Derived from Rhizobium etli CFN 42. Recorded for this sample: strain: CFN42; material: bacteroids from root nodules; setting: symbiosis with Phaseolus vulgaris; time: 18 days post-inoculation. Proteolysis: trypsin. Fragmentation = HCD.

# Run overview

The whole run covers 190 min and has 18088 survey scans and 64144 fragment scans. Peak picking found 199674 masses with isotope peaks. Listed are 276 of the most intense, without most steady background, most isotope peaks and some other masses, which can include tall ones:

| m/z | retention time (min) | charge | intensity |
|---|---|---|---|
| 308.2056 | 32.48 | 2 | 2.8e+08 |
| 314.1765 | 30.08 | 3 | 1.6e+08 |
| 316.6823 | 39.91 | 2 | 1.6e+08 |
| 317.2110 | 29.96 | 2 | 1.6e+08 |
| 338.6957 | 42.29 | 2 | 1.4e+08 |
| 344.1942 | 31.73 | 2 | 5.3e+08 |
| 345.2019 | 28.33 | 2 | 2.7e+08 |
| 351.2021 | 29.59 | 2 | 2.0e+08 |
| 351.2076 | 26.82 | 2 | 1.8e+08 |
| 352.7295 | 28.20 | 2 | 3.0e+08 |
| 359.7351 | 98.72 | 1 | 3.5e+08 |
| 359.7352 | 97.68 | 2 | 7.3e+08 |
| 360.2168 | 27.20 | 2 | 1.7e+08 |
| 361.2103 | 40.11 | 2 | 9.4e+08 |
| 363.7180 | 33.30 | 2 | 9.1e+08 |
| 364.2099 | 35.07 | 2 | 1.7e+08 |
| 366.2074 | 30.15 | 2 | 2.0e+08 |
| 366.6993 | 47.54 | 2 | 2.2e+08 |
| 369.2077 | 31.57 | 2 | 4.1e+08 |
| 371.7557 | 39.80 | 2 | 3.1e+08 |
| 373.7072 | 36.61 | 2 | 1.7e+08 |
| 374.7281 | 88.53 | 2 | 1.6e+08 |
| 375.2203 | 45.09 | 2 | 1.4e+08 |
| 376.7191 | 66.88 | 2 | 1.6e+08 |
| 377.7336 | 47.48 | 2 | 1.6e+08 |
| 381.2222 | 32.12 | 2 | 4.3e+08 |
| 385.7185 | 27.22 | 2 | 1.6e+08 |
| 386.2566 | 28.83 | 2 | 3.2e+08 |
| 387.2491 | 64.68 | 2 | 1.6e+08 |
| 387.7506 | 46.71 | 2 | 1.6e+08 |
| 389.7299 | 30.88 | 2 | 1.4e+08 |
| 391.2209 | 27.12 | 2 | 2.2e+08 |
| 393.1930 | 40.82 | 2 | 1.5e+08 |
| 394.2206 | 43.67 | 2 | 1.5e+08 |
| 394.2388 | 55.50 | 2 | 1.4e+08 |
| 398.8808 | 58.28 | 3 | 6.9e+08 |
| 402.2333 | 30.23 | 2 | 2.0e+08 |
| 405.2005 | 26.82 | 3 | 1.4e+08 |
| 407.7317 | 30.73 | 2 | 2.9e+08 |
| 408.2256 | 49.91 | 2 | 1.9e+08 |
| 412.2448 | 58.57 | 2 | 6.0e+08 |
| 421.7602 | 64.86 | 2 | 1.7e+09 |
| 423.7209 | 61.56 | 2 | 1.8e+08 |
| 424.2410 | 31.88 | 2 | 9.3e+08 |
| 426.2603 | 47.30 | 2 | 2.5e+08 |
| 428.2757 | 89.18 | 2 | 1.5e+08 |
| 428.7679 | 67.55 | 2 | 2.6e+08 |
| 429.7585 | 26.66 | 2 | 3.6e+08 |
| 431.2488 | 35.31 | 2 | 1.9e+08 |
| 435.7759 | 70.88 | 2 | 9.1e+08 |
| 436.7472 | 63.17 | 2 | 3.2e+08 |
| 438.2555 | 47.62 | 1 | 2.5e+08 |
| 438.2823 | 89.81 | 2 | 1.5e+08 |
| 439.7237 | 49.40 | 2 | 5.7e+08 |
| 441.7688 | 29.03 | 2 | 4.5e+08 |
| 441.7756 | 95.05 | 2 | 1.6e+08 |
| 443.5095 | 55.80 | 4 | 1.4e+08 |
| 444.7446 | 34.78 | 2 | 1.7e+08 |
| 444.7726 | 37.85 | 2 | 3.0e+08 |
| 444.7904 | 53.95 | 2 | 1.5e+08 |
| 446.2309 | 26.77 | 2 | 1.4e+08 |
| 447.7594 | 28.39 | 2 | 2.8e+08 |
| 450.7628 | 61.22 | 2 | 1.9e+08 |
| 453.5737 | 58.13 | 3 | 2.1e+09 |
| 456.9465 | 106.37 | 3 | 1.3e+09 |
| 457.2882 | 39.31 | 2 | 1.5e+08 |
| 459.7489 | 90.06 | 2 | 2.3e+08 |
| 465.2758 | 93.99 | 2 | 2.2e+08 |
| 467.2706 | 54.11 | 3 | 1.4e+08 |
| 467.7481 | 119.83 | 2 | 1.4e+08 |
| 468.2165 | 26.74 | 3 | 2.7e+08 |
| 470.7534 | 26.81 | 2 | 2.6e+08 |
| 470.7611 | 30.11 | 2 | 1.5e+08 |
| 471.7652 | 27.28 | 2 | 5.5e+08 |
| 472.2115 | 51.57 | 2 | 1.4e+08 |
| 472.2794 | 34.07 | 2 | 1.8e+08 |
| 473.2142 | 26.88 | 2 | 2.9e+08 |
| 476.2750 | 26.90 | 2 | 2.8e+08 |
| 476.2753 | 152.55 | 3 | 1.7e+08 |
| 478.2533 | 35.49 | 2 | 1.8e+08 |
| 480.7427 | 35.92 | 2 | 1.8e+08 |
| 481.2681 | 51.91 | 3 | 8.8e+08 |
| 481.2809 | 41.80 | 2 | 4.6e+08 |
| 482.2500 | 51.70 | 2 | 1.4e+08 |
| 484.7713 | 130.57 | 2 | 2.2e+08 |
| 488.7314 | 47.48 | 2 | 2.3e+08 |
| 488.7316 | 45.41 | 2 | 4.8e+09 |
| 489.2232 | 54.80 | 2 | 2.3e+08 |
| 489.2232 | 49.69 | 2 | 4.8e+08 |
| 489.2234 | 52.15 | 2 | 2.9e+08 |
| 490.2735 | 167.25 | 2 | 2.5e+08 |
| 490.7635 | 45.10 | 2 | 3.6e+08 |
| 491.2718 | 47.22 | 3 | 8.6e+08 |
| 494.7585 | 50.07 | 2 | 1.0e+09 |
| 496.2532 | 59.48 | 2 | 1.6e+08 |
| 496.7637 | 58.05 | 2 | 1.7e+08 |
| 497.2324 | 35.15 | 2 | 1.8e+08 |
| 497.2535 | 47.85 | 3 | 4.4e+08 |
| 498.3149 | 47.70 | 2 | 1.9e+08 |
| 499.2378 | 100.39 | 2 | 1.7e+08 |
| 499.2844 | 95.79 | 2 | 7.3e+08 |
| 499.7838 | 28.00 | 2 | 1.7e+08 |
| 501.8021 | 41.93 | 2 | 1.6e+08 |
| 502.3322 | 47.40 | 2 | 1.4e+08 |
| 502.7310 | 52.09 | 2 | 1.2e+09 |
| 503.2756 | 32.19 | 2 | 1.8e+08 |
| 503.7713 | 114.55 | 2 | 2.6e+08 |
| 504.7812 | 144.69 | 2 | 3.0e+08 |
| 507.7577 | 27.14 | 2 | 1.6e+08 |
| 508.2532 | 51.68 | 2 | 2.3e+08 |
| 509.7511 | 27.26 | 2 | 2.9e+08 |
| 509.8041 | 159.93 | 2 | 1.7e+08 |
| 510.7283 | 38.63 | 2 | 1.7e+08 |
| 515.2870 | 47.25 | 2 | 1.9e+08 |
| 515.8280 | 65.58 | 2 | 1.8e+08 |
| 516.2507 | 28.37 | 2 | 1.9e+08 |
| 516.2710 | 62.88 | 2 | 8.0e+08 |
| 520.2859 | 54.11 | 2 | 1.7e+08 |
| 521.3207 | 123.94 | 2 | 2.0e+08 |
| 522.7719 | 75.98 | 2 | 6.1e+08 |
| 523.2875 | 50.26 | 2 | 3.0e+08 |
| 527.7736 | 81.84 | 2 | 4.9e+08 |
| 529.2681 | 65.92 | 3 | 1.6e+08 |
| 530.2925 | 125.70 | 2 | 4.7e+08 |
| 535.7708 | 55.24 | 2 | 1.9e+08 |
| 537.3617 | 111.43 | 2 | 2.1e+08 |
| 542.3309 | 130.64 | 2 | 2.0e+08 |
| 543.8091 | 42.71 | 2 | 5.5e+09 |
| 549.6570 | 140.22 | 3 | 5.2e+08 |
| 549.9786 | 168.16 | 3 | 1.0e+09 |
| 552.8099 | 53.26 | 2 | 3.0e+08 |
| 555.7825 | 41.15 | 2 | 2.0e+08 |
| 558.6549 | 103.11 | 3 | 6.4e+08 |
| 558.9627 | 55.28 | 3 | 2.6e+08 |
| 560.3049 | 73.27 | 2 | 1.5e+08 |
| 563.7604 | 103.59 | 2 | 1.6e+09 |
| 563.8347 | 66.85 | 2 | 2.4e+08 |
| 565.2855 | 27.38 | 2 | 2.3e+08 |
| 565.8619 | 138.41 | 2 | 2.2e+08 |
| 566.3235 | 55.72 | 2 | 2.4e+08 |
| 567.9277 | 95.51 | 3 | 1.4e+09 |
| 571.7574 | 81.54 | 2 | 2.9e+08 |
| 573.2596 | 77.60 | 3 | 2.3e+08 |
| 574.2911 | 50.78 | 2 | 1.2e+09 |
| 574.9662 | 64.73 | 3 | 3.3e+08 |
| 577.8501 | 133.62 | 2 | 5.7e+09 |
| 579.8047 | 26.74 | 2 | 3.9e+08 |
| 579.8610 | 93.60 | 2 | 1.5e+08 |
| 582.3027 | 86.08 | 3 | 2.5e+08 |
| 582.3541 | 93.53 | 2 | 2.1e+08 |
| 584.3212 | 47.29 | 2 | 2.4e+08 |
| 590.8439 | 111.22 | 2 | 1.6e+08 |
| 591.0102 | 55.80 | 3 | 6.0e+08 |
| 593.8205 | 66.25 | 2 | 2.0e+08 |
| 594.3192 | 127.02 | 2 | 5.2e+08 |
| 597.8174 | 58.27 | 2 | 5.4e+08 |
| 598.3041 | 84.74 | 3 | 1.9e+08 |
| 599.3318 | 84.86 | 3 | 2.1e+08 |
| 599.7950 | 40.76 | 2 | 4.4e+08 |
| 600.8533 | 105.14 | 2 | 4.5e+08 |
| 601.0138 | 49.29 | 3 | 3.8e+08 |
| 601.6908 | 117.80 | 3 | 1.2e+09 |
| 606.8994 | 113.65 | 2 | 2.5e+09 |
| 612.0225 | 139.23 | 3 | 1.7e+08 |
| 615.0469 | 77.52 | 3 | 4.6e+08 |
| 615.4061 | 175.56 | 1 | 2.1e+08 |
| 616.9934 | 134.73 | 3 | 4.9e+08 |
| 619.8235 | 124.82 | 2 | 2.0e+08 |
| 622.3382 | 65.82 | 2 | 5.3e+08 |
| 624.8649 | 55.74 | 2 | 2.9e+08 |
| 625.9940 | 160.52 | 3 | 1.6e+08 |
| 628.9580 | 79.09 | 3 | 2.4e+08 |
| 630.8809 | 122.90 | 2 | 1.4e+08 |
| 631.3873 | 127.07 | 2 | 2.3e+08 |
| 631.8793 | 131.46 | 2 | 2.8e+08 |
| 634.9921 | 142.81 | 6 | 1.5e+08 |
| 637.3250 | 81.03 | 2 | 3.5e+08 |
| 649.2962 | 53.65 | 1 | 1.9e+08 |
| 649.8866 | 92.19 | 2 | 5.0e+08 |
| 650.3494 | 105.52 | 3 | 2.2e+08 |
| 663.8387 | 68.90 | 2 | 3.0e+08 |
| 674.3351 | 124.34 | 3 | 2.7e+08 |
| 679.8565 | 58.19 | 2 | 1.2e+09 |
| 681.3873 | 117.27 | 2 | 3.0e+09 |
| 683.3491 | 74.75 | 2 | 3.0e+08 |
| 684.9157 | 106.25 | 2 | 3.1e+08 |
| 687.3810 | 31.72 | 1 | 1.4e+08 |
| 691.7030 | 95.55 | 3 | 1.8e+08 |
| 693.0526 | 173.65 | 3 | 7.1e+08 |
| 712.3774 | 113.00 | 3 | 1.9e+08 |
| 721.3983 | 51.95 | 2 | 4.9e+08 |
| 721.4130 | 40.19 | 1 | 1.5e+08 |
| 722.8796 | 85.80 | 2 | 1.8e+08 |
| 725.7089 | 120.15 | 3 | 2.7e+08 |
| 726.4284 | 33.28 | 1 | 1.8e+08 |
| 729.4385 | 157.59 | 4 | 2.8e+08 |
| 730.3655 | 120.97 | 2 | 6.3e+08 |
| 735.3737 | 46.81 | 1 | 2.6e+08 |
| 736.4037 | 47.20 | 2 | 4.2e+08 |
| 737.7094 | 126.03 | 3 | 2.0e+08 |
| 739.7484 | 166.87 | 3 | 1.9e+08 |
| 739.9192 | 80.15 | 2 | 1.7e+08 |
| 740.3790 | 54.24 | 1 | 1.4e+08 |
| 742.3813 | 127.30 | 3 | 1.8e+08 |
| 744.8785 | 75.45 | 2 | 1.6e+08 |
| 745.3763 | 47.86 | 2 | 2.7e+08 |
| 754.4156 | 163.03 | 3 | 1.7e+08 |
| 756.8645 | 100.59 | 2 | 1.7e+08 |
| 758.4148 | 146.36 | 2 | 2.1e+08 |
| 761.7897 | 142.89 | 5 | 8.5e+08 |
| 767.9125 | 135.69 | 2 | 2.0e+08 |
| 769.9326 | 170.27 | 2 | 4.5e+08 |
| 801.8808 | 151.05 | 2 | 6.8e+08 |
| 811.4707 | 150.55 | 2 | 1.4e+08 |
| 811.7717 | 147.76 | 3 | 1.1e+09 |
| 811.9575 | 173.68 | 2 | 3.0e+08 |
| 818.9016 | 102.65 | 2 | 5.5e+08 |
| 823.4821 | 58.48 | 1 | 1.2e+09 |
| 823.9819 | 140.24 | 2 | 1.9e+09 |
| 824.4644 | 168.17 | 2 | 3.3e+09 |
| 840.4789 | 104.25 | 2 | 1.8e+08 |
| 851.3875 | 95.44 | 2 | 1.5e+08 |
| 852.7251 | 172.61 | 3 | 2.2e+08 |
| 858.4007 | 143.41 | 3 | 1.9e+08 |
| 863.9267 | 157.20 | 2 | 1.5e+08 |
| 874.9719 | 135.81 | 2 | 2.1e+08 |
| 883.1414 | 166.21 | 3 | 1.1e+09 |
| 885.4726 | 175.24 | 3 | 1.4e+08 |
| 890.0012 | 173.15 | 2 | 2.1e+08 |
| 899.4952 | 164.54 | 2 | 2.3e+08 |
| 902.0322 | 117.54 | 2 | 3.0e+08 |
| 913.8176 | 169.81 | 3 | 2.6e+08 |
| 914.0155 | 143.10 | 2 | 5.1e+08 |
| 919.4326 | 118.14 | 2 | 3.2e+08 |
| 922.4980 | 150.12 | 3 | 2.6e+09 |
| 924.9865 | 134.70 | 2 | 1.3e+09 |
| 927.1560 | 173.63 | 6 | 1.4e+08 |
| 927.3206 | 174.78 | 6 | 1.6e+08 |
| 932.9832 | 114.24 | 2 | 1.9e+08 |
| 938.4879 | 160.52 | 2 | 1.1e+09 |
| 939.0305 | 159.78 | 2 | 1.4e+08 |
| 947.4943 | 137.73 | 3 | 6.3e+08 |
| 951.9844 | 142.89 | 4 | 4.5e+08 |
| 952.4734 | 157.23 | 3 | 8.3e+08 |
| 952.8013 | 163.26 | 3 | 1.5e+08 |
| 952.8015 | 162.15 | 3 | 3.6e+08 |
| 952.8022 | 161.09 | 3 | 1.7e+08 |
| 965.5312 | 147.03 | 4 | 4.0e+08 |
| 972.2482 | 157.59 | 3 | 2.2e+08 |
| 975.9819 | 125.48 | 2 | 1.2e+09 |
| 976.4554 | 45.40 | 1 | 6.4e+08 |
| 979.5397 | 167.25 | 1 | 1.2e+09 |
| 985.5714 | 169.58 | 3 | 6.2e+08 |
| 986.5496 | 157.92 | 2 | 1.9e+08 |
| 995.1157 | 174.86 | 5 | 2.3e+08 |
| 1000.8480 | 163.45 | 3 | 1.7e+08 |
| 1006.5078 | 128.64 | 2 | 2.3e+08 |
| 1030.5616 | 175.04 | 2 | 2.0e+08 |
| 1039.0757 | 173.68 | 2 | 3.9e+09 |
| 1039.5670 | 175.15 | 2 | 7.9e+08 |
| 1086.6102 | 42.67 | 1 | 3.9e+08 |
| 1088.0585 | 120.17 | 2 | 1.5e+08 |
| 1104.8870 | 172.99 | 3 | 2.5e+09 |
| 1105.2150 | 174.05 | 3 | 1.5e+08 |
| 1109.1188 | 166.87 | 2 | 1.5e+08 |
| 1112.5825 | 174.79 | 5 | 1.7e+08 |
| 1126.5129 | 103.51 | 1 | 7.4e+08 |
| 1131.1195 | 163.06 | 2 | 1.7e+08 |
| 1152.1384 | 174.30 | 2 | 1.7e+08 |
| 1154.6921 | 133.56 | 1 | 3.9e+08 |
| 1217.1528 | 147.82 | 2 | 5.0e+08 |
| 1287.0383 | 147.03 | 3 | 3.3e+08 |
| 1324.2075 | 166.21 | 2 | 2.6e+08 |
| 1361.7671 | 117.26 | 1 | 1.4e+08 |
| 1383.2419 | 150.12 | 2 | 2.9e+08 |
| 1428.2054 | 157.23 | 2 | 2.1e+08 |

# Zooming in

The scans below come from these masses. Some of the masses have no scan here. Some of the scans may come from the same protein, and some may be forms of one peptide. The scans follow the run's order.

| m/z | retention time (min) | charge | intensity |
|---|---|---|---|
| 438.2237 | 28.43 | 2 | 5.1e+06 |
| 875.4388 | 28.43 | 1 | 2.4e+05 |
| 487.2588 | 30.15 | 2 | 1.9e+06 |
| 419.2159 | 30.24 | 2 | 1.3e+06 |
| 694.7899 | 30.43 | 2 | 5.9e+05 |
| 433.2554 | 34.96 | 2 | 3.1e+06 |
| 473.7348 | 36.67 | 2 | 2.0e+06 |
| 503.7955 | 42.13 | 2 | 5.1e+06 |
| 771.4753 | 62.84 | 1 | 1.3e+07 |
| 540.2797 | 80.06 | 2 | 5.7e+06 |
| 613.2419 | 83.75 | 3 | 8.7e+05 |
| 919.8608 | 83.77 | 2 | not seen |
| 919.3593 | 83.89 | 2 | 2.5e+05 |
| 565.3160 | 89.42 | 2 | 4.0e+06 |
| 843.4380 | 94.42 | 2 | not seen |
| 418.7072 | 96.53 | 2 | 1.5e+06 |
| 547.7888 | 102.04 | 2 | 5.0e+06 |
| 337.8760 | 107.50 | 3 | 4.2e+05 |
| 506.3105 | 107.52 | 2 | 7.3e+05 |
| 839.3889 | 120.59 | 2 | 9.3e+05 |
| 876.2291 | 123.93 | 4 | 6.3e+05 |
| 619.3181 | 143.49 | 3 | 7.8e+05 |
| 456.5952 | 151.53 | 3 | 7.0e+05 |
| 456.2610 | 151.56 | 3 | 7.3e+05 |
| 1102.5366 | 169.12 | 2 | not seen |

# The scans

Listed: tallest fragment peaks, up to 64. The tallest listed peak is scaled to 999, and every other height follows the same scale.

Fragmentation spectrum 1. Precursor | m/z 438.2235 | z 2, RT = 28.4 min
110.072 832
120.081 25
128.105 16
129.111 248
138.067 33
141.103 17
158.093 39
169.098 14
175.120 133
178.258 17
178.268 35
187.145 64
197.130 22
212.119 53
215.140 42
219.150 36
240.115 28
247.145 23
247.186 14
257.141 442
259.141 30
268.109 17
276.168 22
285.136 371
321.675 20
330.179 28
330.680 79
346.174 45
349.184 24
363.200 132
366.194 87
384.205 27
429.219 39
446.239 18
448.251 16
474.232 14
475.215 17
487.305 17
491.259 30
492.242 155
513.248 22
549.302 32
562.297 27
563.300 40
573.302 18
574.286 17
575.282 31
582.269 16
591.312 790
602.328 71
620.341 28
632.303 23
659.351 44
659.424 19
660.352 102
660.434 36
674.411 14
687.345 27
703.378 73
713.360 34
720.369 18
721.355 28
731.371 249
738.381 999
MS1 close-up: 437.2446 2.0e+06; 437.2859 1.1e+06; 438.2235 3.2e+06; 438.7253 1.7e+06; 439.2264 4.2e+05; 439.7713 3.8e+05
Explained peaks: 175.120 y1, 276.168 y2, 363.200 y3, 492.242 y4, 591.312 y5, 738.381 y6, 285.136 b2, 384.205 b3, 513.248 b4, 158.093 y1-NH3, 259.141 y2-NH3, 346.174 y3-NH3, 474.232 y4-H2O, 475.215 y4-NH3, 573.302 y5-H2O, 574.286 y5-NH3, 720.369 y6-H2O, 721.355 y6-NH3, 366.194 b3-H2O, 582.269 b5-H2O, 257.141 a2, 429.219 precursor-H2O 2+, 219.150 internal FV-CO, 247.145 internal FV, 110.072 imm(H), 120.081 imm(F)
Match: HFVESTR - 99%

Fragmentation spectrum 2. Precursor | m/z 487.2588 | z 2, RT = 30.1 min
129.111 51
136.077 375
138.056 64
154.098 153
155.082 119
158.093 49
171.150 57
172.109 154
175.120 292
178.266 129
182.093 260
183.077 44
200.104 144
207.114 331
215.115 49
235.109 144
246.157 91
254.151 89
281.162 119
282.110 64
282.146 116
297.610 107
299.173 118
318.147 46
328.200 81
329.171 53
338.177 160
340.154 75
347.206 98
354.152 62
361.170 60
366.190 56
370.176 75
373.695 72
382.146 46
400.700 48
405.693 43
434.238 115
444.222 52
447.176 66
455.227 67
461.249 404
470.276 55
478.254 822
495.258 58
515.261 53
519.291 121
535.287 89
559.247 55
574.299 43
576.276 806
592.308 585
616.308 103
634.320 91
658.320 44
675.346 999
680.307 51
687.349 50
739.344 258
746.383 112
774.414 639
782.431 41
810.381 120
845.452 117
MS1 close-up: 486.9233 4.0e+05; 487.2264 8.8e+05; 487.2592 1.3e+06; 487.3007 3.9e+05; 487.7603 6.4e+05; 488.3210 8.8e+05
Explained peaks: 175.120 y1, 246.157 y2, 347.206 y3, 461.249 y4, 576.276 y5, 675.346 y6, 338.177 y6 2+, 774.414 y7, 845.452 y8, 200.104 b2, 299.173 b3, 158.093 y1-NH3, 444.222 y4-NH3, 559.247 y5-NH3, 658.320 y6-NH3, 329.171 y6-H2O 2+, 182.093 b2-H2O, 183.077 b2-NH3, 281.162 b3-H2O, 282.146 b3-NH3, 495.258 b5-H2O, 172.109 a2, 478.254 precursor-H2O 2+
Match: QAVVDNTAR - 99%
Further peaks fit a co-eluting peptide: YAM[+15.9949]GTSTAR (2+, m/z 487.23): 235.109 b2, 382.146 b3, 434.238 y4, 535.287 y5, 592.308 y6, 739.344 y7, 810.381 y8

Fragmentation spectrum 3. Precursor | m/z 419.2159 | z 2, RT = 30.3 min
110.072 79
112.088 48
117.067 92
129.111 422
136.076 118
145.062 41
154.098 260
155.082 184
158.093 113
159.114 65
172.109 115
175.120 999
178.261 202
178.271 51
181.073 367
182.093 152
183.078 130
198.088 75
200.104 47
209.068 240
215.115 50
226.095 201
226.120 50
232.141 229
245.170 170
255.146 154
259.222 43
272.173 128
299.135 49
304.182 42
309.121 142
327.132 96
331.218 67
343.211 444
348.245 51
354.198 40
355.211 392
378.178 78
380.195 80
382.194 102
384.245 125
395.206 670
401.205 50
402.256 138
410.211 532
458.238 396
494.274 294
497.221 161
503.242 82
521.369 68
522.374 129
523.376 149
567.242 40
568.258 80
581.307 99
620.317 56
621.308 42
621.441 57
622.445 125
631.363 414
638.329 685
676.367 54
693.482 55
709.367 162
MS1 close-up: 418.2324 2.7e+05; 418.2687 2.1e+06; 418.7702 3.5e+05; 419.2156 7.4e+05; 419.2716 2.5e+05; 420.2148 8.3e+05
Explained peaks: 175.120 y1, 232.141 y2, 395.206 y3, 494.274 y4, 581.307 y5, 638.329 y6, 709.367 y7, 200.104 b2, 158.093 y1-NH3, 215.115 y2-NH3, 378.178 y3-NH3, 620.317 y6-H2O, 621.308 y6-NH3, 182.093 b2-H2O, 183.078 b2-NH3, 327.132 b4-NH3, 172.109 a2, 410.211 precursor-H2O 2+, 117.067 internal GS-CO, 145.062 internal GS, 112.088 imm(R-NH3), 136.076 imm(Y)
Match: QAGSVYGR - 99%

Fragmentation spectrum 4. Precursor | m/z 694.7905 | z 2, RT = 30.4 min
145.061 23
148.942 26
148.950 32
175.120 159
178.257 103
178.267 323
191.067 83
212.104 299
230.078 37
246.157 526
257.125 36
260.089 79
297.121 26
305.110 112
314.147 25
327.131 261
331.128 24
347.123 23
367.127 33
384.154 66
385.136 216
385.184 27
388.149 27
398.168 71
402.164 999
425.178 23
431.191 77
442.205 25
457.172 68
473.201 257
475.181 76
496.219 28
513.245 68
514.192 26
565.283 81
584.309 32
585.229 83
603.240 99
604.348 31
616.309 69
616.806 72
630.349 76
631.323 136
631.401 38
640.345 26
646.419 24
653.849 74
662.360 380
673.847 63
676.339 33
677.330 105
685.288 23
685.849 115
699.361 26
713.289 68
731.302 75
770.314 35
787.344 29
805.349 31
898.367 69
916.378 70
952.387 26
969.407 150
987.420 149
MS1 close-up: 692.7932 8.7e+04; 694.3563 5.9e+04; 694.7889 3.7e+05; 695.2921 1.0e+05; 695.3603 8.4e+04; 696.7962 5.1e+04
Explained peaks: 191.067 y2, 305.110 y3, 402.164 y4, 473.201 y5, 145.061 b2, 260.089 b3, 347.123 b4, 475.181 b6, 603.240 b8, 731.302 b9, 916.378 b11, 987.420 b12, 384.154 y4-H2O, 385.136 y4-NH3, 457.172 b6-H2O, 514.192 b7-H2O, 585.229 b8-H2O, 713.289 b9-H2O, 770.314 b10-H2O, 898.367 b11-H2O, 969.407 b12-H2O, 212.104 internal PN, 230.078 internal ND, 257.125 internal GAQ, 314.147 internal QGQ, 327.131 internal PND, 331.128 internal DSGA, 385.184 internal AQGQ, 398.168 internal APND
Match: SGDSGAGAQGQAPNDG - 99%

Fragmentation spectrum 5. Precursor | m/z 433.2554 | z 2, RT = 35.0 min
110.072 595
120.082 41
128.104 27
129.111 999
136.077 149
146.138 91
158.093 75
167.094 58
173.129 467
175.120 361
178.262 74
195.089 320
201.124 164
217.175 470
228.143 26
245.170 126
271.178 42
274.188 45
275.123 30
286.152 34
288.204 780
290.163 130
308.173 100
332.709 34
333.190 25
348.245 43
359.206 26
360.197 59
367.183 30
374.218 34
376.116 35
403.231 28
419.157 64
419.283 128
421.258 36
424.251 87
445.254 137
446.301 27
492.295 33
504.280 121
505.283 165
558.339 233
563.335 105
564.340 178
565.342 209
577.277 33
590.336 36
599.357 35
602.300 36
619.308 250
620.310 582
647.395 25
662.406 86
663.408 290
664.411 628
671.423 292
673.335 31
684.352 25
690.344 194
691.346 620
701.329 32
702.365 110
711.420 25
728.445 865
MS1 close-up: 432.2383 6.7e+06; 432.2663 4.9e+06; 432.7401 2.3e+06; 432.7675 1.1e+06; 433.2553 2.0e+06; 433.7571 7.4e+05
Explained peaks: 175.120 y1, 374.218 y3, 445.254 y4, 558.339 y5, 671.423 y6, 728.445 y7, 195.089 b2, 308.173 b3, 421.258 b4, 492.295 b5, 563.335 b6, 158.093 y1-NH3, 286.152 y2-NH3, 711.420 y7-NH3, 290.163 b3-H2O, 167.094 a2, 424.251 precursor-H2O 2+, 110.072 imm(H)
Match: HGLLAAQR - 99%

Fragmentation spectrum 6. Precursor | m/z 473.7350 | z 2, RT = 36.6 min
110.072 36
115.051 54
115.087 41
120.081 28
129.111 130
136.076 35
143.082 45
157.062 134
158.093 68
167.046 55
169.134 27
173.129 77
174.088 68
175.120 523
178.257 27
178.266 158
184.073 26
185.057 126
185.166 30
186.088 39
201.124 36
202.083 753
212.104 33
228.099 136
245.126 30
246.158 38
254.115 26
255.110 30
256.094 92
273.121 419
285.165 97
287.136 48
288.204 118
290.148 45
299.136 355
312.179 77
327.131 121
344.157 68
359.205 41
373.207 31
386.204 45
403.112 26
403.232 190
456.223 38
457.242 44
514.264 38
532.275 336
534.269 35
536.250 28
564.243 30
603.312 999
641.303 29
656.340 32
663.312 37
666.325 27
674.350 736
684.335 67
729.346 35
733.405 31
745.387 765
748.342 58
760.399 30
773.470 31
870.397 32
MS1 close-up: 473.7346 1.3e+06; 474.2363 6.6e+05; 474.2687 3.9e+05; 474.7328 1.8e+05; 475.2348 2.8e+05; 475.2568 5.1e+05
Explained peaks: 175.120 y1, 290.148 y2, 403.232 y3, 532.275 y4, 603.312 y5, 674.350 y6, 745.387 y7, 202.083 b2, 273.121 b3, 344.157 b4, 158.093 y1-NH3, 386.204 y3-NH3, 514.264 y4-H2O, 656.340 y6-H2O, 184.073 b2-H2O, 185.057 b2-NH3, 255.110 b3-H2O, 256.094 b3-NH3, 327.131 b4-NH3, 174.088 a2, 245.126 a3, 115.087 internal AA-CO, 143.082 internal AA, 186.088 internal NA
Match: SNAAAELDR - 99%

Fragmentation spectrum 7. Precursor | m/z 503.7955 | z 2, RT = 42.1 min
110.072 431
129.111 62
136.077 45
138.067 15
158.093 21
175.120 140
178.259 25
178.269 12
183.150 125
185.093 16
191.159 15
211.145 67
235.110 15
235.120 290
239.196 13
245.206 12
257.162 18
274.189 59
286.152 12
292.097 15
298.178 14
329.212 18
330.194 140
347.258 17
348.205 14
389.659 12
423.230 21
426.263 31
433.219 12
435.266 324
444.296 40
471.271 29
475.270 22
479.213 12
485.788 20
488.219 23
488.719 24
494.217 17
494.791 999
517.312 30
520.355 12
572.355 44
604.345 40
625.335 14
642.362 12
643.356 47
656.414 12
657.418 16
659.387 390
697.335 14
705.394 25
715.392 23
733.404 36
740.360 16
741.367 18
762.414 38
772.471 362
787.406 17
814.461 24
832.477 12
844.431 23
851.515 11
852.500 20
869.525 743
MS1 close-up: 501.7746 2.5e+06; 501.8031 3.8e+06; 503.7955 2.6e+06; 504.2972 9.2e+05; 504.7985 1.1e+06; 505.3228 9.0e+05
Explained peaks: 175.120 y1, 274.189 y2, 444.296 y4, 572.355 y5, 659.387 y6, 330.194 y6 2+, 772.471 y7, 869.525 y8, 435.266 y8 2+, 235.120 b2, 348.205 b3, 733.404 b7, 832.477 b8, 158.093 y1-NH3, 257.162 y2-NH3, 642.362 y6-NH3, 851.515 y8-H2O, 852.500 y8-NH3, 426.263 y8-H2O 2+, 715.392 b7-H2O, 814.461 b8-H2O, 494.791 precursor-H2O 2+, 183.150 internal PL-CO, 211.145 internal PL, 298.178 internal PLS, 110.072 imm(H)
Match: HPLSQGLVR - 99%

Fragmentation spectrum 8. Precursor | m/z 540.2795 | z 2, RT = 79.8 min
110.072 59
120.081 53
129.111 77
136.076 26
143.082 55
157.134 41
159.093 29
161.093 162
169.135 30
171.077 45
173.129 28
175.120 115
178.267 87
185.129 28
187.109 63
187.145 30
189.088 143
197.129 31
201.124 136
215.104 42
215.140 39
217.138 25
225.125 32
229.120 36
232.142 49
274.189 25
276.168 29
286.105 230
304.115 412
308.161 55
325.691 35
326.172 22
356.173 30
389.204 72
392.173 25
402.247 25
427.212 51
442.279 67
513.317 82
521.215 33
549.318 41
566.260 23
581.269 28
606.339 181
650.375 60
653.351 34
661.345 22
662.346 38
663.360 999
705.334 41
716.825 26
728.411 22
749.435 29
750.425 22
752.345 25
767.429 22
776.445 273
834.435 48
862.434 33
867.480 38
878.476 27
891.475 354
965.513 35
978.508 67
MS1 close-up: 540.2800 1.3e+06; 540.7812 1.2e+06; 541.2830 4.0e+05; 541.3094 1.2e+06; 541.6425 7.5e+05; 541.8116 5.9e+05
Explained peaks: 175.120 y1, 274.189 y2, 402.247 y3, 549.318 y4, 606.339 y5, 663.360 y6, 776.445 y7, 891.475 y8, 978.508 y9, 189.088 b2, 304.115 b3, 171.077 b2-H2O, 286.105 b3-H2O, 161.093 a2, 201.124 internal DI-CO, 229.120 internal DI, 120.081 imm(F)
Match: TSDIGGFQVR - 99%

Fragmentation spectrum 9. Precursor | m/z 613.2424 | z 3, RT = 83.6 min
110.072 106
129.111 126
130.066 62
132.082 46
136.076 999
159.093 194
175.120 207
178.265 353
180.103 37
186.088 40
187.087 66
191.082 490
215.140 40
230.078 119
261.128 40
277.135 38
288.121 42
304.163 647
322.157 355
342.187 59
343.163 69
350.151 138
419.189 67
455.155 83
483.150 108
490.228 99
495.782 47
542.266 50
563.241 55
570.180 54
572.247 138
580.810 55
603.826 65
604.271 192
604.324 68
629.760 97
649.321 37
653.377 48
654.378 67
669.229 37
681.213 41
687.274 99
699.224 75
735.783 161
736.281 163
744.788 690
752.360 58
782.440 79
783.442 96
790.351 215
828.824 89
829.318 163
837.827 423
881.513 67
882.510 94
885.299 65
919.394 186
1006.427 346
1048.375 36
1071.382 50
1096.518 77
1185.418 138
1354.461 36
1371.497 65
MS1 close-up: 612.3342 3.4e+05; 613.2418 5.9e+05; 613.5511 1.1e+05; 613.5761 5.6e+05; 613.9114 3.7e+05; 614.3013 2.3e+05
Explained peaks: 175.120 y1, 304.163 y2, 419.189 y3, 490.228 y4, 604.271 y5, 790.351 y6, 919.394 y7, 1006.427 y8, 572.247 y9 2+, 629.760 y10 2+, 687.274 y11 2+, 744.788 y12 2+, 837.827 y13 2+, 350.151 b2, 1048.375 b8, 563.241 y9-H2O 2+, 735.783 y12-H2O 2+, 736.281 y12-NH3 2+, 828.824 y13-H2O 2+, 829.318 y13-NH3 2+, 322.157 a2, 186.088 internal NA, 455.155 internal DDHS, 483.150 internal DDDH, 110.072 imm(H), 136.076 imm(Y), 159.093 imm(W)
Match: YWDDDHSEWNADER - 99%

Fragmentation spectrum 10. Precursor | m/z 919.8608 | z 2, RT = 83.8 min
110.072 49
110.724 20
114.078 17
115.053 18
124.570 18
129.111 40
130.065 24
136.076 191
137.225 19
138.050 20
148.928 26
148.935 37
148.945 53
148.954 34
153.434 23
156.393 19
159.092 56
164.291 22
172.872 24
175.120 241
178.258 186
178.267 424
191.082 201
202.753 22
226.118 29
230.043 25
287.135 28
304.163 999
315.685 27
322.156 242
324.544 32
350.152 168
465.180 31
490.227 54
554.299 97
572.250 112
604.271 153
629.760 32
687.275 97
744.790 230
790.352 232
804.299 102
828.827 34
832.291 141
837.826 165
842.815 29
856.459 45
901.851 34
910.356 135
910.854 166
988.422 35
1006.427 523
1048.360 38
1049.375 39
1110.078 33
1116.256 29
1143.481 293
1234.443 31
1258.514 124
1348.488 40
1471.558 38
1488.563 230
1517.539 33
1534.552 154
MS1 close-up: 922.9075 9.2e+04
Explained peaks: 175.120 y1, 304.163 y2, 490.227 y4, 604.271 y5, 790.352 y6, 1006.427 y8, 1143.481 y9, 572.250 y9 2+, 1258.514 y10, 629.760 y10 2+, 687.275 y11 2+, 1488.563 y12, 744.790 y12 2+, 837.826 y13 2+, 350.152 b2, 465.180 b3, 832.291 b6, 1048.360 b8, 1234.443 b9, 1348.488 b10, 1534.552 b12, 287.135 y2-NH3, 988.422 y8-H2O, 828.827 y13-H2O 2+, 1517.539 b12-NH3, 322.156 a2, 804.299 a6, 910.356 precursor-H2O 2+, 910.854 precursor-NH3 2+, 110.072 imm(H), 136.076 imm(Y), 159.092 imm(W)
Match: YWDDDHSEWNADER with an M+1 precursor - 99%

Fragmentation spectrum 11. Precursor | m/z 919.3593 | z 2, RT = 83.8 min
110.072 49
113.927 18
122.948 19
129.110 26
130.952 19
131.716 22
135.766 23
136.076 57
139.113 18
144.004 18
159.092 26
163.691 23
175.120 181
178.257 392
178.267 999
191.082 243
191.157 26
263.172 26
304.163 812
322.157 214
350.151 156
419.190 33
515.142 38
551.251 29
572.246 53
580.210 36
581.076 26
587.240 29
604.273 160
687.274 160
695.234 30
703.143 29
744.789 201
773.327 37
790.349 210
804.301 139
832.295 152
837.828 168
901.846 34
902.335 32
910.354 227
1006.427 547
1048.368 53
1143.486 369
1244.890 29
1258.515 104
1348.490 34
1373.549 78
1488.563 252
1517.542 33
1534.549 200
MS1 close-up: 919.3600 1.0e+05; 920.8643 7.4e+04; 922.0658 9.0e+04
Same neutral mass as scan 9, at another charge and at about the same time. Recurring here: that scan's y3, y5, y6, y8, y9 2+, y11 2+, y12 2+ and y13 2+.
Explained peaks: 175.120 y1, 304.163 y2, 419.190 y3, 604.273 y5, 790.349 y6, 1006.427 y8, 1143.486 y9, 572.246 y9 2+, 1258.515 y10, 1373.549 y11, 687.274 y11 2+, 1488.563 y12, 744.789 y12 2+, 837.828 y13 2+, 350.151 b2, 580.210 b4, 695.234 b5, 832.295 b6, 1048.368 b8, 1348.490 b10, 1534.549 b12, 587.240 y5-NH3, 773.327 y6-NH3, 1517.542 b12-NH3, 322.157 a2, 804.301 a6, 910.354 precursor-H2O 2+, 110.072 imm(H), 136.076 imm(Y), 159.092 imm(W)
Match: YWDDDHSEWNADER - 99%

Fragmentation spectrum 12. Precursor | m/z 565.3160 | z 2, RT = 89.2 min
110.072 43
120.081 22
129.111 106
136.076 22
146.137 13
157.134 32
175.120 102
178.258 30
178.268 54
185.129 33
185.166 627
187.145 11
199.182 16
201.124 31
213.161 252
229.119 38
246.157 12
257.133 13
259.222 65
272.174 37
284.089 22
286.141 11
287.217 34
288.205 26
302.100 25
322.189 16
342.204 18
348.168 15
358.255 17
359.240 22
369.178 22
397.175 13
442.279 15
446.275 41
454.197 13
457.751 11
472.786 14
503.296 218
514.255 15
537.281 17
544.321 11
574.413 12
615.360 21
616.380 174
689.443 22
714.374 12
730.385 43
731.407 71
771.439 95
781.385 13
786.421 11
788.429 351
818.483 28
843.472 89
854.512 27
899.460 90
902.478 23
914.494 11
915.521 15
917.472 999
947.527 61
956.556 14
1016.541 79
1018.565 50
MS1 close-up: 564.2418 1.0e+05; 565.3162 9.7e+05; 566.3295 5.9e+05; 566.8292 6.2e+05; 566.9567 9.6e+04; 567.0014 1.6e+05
Explained peaks: 175.120 y1, 288.205 y2, 359.240 y3, 446.275 y4, 503.296 y5, 616.380 y6, 731.407 y7, 788.429 y8, 917.472 y9, 1016.541 y10, 213.161 b2, 342.204 b3, 514.255 b5, 714.374 y7-NH3, 899.460 y9-H2O, 185.166 a2, 157.134 internal AI-CO, 185.129 internal AI, 201.124 internal VE-CO, 229.119 internal VE, 284.089 internal EGD-H2O, 286.141 internal VEG, 302.100 internal EGD
Match: LVEGDLGSAIR - 99%

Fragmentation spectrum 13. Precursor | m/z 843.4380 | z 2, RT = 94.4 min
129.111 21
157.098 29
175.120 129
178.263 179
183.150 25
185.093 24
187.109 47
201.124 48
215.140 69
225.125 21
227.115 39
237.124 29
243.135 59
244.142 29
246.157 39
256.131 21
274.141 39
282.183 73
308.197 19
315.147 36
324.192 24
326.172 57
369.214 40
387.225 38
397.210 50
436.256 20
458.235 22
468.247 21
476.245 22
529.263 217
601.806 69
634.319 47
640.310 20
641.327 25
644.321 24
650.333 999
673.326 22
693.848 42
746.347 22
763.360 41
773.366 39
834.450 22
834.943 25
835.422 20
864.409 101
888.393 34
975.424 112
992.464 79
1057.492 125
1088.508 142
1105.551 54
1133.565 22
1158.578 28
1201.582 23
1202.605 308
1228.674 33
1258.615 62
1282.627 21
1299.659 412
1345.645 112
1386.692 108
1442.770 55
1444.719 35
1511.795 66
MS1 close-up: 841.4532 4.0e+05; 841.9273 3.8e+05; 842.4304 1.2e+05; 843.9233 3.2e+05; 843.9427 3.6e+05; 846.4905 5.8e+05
Explained peaks: 175.120 y1, 476.245 y4, 634.319 y6, 763.360 y7, 864.409 y8, 992.464 y9, 1105.551 y10, 1202.605 y11, 601.806 y11 2+, 1299.659 y12, 650.333 y12 2+, 1386.692 y13, 693.848 y13 2+, 201.124 b2, 387.225 b4, 458.235 y4-H2O, 1282.627 y12-NH3, 641.327 y12-H2O 2+, 282.183 b3-H2O, 369.214 b4-H2O, 157.098 internal SP-CO, 185.093 internal SP, 187.109 internal SV, 256.131 internal SVS-H2O, 274.141 internal SVS, 308.197 internal PPL, 436.256 internal PPLQ
Match: LSVSPPLQTESATAER - 99%

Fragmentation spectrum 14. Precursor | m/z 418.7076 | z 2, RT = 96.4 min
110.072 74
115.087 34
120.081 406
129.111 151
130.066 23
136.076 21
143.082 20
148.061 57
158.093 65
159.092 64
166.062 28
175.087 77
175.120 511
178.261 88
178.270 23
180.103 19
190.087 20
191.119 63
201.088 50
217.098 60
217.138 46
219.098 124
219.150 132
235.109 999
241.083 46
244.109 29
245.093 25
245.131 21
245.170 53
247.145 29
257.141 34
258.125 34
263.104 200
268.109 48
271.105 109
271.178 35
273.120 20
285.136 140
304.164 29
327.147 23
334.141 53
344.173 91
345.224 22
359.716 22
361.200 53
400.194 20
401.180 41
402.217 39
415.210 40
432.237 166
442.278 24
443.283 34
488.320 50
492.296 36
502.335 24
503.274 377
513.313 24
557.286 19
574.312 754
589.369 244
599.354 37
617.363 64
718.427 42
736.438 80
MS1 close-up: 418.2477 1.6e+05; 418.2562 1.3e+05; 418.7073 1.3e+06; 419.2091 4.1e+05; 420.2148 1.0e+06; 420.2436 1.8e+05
Explained peaks: 175.120 y1, 361.200 y2, 432.237 y3, 503.274 y4, 574.312 y5, 263.104 b2, 334.141 b3, 158.093 y1-NH3, 344.173 y2-NH3, 415.210 y3-NH3, 557.286 y5-NH3, 245.093 b2-H2O, 235.109 a2, 115.087 internal AA-CO, 143.082 internal AA, 258.125 internal AW, 120.081 imm(F), 159.092 imm(W)
Match: DFAAAWR - 99%

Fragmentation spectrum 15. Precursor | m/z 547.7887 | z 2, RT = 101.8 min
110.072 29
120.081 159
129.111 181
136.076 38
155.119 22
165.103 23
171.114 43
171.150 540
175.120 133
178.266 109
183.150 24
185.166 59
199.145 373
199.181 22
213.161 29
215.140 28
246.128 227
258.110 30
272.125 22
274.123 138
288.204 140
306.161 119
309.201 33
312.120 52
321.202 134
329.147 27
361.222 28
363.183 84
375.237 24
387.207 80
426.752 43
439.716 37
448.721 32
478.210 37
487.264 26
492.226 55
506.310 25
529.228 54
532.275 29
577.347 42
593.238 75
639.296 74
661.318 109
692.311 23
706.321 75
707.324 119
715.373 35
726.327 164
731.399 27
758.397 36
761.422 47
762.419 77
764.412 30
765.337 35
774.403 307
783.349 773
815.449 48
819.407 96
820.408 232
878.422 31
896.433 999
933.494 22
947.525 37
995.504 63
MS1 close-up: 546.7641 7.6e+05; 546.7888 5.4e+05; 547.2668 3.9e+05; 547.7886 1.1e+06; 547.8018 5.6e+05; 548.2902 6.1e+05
Explained peaks: 175.120 y1, 306.161 y2, 363.183 y3, 492.226 y4, 639.296 y5, 726.327 y6, 783.349 y7, 896.433 y8, 448.721 y8 2+, 995.504 y9, 199.145 b2, 765.337 y7-H2O, 878.422 y8-H2O, 439.716 y8-H2O 2+, 171.150 a2, 171.114 internal IG, 185.166 internal VI-CO, 213.161 internal VI, 120.081 imm(F)
Match: VVIGSFEGMR - 99%
Further peaks fit a co-eluting peptide: C[+57.0215]LLIDGDMR (2+, m/z 546.76): 274.123 b2, 387.207 b3, 478.210 y4, 593.238 y5, 706.321 y6, 819.407 y7

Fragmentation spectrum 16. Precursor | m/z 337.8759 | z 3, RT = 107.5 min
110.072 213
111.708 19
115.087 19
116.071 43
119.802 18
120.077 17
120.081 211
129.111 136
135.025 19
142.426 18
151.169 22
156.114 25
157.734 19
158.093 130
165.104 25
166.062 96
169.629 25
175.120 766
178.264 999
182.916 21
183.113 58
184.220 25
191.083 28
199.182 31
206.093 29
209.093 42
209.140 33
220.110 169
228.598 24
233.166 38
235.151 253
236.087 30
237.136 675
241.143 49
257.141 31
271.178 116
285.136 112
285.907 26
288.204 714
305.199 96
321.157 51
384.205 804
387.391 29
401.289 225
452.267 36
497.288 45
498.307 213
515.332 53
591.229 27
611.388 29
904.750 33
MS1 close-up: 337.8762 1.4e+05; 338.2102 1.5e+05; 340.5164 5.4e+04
Explained peaks: 175.120 y1, 288.204 y2, 401.289 y3, 515.332 y4, 237.136 b2, 384.205 b3, 497.288 b4, 158.093 y1-NH3, 271.178 y2-NH3, 498.307 y4-NH3, 611.388 y5-NH3, 209.140 a2, 257.141 internal HF-CO, 285.136 internal HF, 110.072 imm(H), 120.081 imm(F)
Match: VHFLNLLR - 99%

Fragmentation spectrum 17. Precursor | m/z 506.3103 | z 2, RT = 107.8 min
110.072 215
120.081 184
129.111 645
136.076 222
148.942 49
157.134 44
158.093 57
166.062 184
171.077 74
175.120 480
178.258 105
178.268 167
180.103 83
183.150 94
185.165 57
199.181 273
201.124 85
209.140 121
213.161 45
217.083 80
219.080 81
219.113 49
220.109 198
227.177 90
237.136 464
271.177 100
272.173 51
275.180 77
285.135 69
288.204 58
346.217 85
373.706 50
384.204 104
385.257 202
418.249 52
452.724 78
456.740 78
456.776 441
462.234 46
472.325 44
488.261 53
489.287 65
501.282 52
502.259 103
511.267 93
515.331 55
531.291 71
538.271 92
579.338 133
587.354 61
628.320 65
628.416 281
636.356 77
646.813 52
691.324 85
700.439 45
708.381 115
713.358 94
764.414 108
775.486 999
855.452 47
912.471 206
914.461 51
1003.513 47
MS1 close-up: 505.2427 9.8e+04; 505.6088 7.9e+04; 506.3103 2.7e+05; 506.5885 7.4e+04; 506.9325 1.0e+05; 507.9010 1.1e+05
Same neutral mass as scan 16, in a different charge state and at about the same time. Shared peaks include that scan's b2, b3, y1, y2 and y4.
Explained peaks: 175.120 y1, 288.204 y2, 515.331 y4, 628.416 y5, 775.486 y6, 456.776 y7 2+, 237.136 b2, 384.204 b3, 158.093 y1-NH3, 271.177 y2-NH3, 209.140 a2, 199.181 internal LL-CO, 227.177 internal LL, 285.135 internal HF, 110.072 imm(H), 120.081 imm(F)
Match: VHFLNLLR - 99%

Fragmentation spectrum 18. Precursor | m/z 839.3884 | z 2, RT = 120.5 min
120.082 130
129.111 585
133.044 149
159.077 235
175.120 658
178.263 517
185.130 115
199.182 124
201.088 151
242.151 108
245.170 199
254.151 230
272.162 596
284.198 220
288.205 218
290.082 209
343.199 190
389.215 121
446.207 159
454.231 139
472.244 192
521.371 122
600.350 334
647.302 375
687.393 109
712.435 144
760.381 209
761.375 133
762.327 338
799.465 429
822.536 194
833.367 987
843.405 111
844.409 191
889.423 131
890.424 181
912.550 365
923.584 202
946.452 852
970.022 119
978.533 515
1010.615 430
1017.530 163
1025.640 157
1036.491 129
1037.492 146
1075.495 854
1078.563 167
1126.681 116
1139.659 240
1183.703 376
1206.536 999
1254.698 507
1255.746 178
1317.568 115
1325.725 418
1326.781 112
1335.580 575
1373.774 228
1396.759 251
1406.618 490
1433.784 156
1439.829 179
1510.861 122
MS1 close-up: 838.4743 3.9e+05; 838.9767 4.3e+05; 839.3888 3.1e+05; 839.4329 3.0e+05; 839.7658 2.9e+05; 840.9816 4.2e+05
Explained peaks: 175.120 y1, 389.215 y3, 647.302 y5, 762.327 y6, 833.367 y7, 946.452 y8, 1075.495 y9, 1206.536 y10, 1335.580 y11, 1406.618 y12, 159.077 b2, 272.162 b3, 343.199 b4, 472.244 b5, 1317.568 y11-H2O, 254.151 b3-H2O, 454.231 b5-H2O, 185.130 internal LA, 201.088 internal AE, 242.151 internal GLA
Match: TGLAEMEIADEEVDR - 85% / TGLAEMELADEEVDR - 15%
Mass alone cannot separate the I and L versions.

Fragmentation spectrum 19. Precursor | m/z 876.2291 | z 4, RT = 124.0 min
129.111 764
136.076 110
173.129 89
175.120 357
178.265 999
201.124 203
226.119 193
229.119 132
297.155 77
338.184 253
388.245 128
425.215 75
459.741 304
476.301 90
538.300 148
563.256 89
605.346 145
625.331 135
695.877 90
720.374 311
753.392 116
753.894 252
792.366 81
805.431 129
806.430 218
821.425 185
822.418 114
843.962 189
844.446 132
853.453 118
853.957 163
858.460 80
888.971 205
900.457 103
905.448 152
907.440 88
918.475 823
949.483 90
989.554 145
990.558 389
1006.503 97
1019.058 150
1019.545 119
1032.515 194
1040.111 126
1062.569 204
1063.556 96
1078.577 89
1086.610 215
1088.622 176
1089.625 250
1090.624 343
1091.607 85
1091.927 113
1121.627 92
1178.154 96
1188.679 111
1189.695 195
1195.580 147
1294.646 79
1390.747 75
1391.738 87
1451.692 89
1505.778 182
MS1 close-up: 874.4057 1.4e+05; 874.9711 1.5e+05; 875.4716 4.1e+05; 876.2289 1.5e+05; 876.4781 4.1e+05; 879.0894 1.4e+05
Explained peaks: no ion series assigned
Match: unassigned

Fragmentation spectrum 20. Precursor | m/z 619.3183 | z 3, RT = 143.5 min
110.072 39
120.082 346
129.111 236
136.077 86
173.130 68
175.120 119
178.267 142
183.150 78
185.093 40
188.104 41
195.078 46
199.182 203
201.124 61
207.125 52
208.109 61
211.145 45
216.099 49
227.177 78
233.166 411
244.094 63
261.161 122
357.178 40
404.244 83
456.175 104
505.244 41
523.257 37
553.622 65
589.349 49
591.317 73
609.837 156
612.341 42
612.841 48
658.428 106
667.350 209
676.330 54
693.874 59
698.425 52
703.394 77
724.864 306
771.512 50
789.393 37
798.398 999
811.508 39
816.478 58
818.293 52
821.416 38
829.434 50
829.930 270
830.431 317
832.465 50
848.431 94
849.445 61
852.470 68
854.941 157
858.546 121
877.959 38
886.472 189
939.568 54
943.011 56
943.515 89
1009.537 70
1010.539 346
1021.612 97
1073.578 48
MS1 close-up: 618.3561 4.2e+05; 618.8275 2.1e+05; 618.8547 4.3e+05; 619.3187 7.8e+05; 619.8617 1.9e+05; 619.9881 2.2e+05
Explained peaks: 175.120 y1, 848.431 y8, 609.837 y11 2+, 667.350 y12 2+, 724.864 y13 2+, 798.398 y14 2+, 854.941 y15 2+, 261.161 b2, 523.257 b4, 789.393 y14-H2O 2+, 505.244 b4-H2O, 233.166 a2, 120.082 imm(F)
Match: FLFDDTLRPGAAETFR - 90%
Further peaks fit a co-eluting peptide: NTYSLGSLLLR (2+, m/z 618.85): 216.099 b2, 658.428 y6, 771.512 y7, 858.546 y8, 1021.612 y9

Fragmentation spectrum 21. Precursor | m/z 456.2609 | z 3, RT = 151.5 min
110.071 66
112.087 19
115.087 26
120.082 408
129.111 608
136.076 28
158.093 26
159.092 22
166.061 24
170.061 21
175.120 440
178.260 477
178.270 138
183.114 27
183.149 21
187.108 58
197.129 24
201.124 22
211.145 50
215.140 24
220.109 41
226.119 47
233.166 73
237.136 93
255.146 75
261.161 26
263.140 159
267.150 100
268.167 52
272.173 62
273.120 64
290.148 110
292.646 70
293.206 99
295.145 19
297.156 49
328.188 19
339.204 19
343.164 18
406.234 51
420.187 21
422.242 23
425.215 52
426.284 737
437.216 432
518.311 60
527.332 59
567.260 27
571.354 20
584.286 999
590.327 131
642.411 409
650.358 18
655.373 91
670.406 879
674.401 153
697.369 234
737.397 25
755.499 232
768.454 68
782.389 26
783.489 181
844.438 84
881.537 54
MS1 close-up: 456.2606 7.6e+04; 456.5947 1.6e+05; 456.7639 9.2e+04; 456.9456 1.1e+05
Explained peaks: 175.120 y1, 290.148 y2, 437.216 y3, 584.286 y4, 292.646 y4 2+, 697.369 y5, 844.438 y6, 426.284 b4, 670.406 b6, 783.489 b7, 158.093 y1-NH3, 273.120 y2-NH3, 420.187 y3-NH3, 567.260 y4-NH3, 642.411 a6, 755.499 a7, 233.166 internal FI-CO, 261.161 internal FI, 267.150 internal FF-CO, 295.145 internal FF, 112.087 imm(R-NH3), 120.082 imm(F)
Match: RLVGPFIFFDR - 99%

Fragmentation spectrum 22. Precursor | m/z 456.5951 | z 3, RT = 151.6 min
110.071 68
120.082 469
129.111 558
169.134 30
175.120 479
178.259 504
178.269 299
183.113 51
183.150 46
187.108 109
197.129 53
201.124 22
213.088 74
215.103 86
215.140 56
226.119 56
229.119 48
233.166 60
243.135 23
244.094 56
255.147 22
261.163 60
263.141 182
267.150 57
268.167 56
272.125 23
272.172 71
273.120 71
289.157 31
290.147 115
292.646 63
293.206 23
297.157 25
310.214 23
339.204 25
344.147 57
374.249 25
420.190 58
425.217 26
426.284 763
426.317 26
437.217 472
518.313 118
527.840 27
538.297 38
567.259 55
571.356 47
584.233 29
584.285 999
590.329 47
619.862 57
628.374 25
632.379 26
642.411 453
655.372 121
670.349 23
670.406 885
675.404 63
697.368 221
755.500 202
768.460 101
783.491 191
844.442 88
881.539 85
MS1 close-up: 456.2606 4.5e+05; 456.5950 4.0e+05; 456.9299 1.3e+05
Explained peaks: 175.120 y1, 290.147 y2, 437.217 y3, 584.285 y4, 292.646 y4 2+, 697.368 y5, 844.442 y6, 426.284 b4, 670.406 b6, 783.491 b7, 273.120 y2-NH3, 420.190 y3-NH3, 567.259 y4-NH3, 642.411 a6, 755.500 a7, 233.166 internal FI-CO, 261.163 internal FI, 120.082 imm(F)
Match: RLVGPFIFFDR with an M+1 precursor - 99%

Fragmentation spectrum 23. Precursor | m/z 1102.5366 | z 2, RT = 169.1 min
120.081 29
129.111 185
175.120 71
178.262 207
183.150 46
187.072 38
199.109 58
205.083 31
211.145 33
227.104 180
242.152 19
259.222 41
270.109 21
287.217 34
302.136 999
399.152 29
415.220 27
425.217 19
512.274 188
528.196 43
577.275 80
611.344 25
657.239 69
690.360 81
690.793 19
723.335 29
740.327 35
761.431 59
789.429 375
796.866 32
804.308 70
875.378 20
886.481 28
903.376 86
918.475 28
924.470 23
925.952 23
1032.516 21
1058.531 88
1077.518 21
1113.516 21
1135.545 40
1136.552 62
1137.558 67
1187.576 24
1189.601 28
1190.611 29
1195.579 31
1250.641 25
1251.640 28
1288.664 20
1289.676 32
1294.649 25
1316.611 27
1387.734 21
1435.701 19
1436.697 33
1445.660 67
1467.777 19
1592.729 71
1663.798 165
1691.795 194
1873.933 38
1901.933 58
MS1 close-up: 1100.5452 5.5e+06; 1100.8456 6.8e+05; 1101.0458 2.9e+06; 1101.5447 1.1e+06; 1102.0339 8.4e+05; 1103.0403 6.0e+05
Explained peaks: 205.083 y2, 302.136 y3, 415.220 y4, 512.274 y5, 611.344 y6, 577.275 b5, 690.360 b6, 789.429 b7, 886.481 b8, 1058.531 b10, 1187.576 b11, 1316.611 b12, 1445.660 b13, 723.335 b13 2+, 1592.729 b14, 796.866 b14 2+, 1691.795 b15, 1901.933 b17, 187.072 y2-H2O, 761.431 a7, 1663.798 a15, 1873.933 a17, 183.150 internal PL-CO, 199.109 internal PE-CO, 211.145 internal PL, 227.104 internal PE, 270.109 internal PGD, 399.152 internal PGDE, 528.196 internal PGDEE, 657.239 internal PGDEEE, 120.081 imm(F)
Match: TGRFDIVPGDEEEFVPLPEG with an M+1 precursor - 99%

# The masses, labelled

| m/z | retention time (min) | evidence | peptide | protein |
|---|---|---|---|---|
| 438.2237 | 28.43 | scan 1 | HFVESTR | Reductase protein (Q2KDG9) |
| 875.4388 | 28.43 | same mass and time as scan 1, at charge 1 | HFVESTR | Reductase protein (Q2KDG9) |
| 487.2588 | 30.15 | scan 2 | QAVVDNTAR | Cation transport ATPase protein (Q8KLH2) |
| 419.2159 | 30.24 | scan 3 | QAGSVYGR | Reductase protein (Q2KDG9) |
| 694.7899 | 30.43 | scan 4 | SGDSGAGAQGQAPNDG | Conjugal transfer protein C (Q8KL70) |
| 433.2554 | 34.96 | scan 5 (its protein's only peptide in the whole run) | HGLLAAQR | stdB (rests on one peptide) |
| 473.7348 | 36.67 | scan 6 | SNAAAELDR | Probable protein secretion protein, HlyD family (Q8KKR3) |
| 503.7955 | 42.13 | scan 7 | HPLSQGLVR | Cation transport ATPase protein (Q8KLH2) |
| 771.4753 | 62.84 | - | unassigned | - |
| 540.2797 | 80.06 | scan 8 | TSDIGGFQVR | Hypothetical conserved protein (Q2KBR1) |
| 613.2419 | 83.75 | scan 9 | YWDDDHSEWNADER | Reductase protein (Q2KDG9) |
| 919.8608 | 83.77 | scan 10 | YWDDDHSEWNADER with an M+1 precursor | Reductase protein (Q2KDG9) |
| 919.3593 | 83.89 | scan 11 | YWDDDHSEWNADER | Reductase protein (Q2KDG9) |
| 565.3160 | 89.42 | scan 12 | LVEGDLGSAIR | Reductase protein (Q2KDG9) |
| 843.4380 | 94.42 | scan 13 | LSVSPPLQTESATAER | Probable protein secretion protein, HlyD family (Q8KKR3) |
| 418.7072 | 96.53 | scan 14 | DFAAAWR | Reductase protein (Q2KDG9) |
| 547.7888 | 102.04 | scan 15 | VVIGSFEGMR | Hypothetical conserved protein (Q2KBR1) |
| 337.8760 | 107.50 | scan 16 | VHFLNLLR | Probable protein secretion protein, HlyD family (Q8KKR3) |
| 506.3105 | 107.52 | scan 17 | VHFLNLLR | Probable protein secretion protein, HlyD family (Q8KKR3) |
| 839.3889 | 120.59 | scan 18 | TGLAEMEIADEEVDR | Conjugal transfer protein C (Q8KL70) |
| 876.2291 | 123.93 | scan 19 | unassigned | - |
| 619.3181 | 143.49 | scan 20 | FLFDDTLRPGAAETFR | Cation transport ATPase protein (Q8KLH2) |
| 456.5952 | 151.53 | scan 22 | RLVGPFIFFDR with an M+1 precursor | Hypothetical conserved protein (Q2KBR1) |
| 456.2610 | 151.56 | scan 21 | RLVGPFIFFDR | Hypothetical conserved protein (Q2KBR1) |
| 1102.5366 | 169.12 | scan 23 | TGRFDIVPGDEEEFVPLPEG with an M+1 precursor | Hypothetical conserved protein (Q2KBR1) |

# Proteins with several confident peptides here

- Scans 1, 3, 9, 10, 11, 12 and 14: 5 peptides of Reductase protein (RHE_CH00295, Q2KDG9). These scans cover residues 30-36, 38-45, 53-73 and 93-103 of its 176 residues.
- Scans 2, 7 and 20: 3 peptides of Cation transport ATPase protein (RHE_PD00290, Q8KLH2). These scans cover residues 487-495, 561-576 and 593-601 of its 756 residues.
- Scans 4 and 18: 2 peptides of Conjugal transfer protein C (RHE_PD00169, Q8KL70). These scans cover residues 39-53 and 80-95 of its 95 residues.
- Scans 6, 13, 16 and 17: 3 peptides of Probable protein secretion protein, HlyD family (RHE_PD00332, Q8KKR3). These scans cover residues 138-161 and 168-176 of its 393 residues.
- Scans 8, 15, 21, 22 and 23: 4 peptides of Hypothetical conserved protein (RHE_CH00914, Q2KBR1). These scans cover residues 28-37, 46-56, 172-181 and 288-307 of its 307 residues.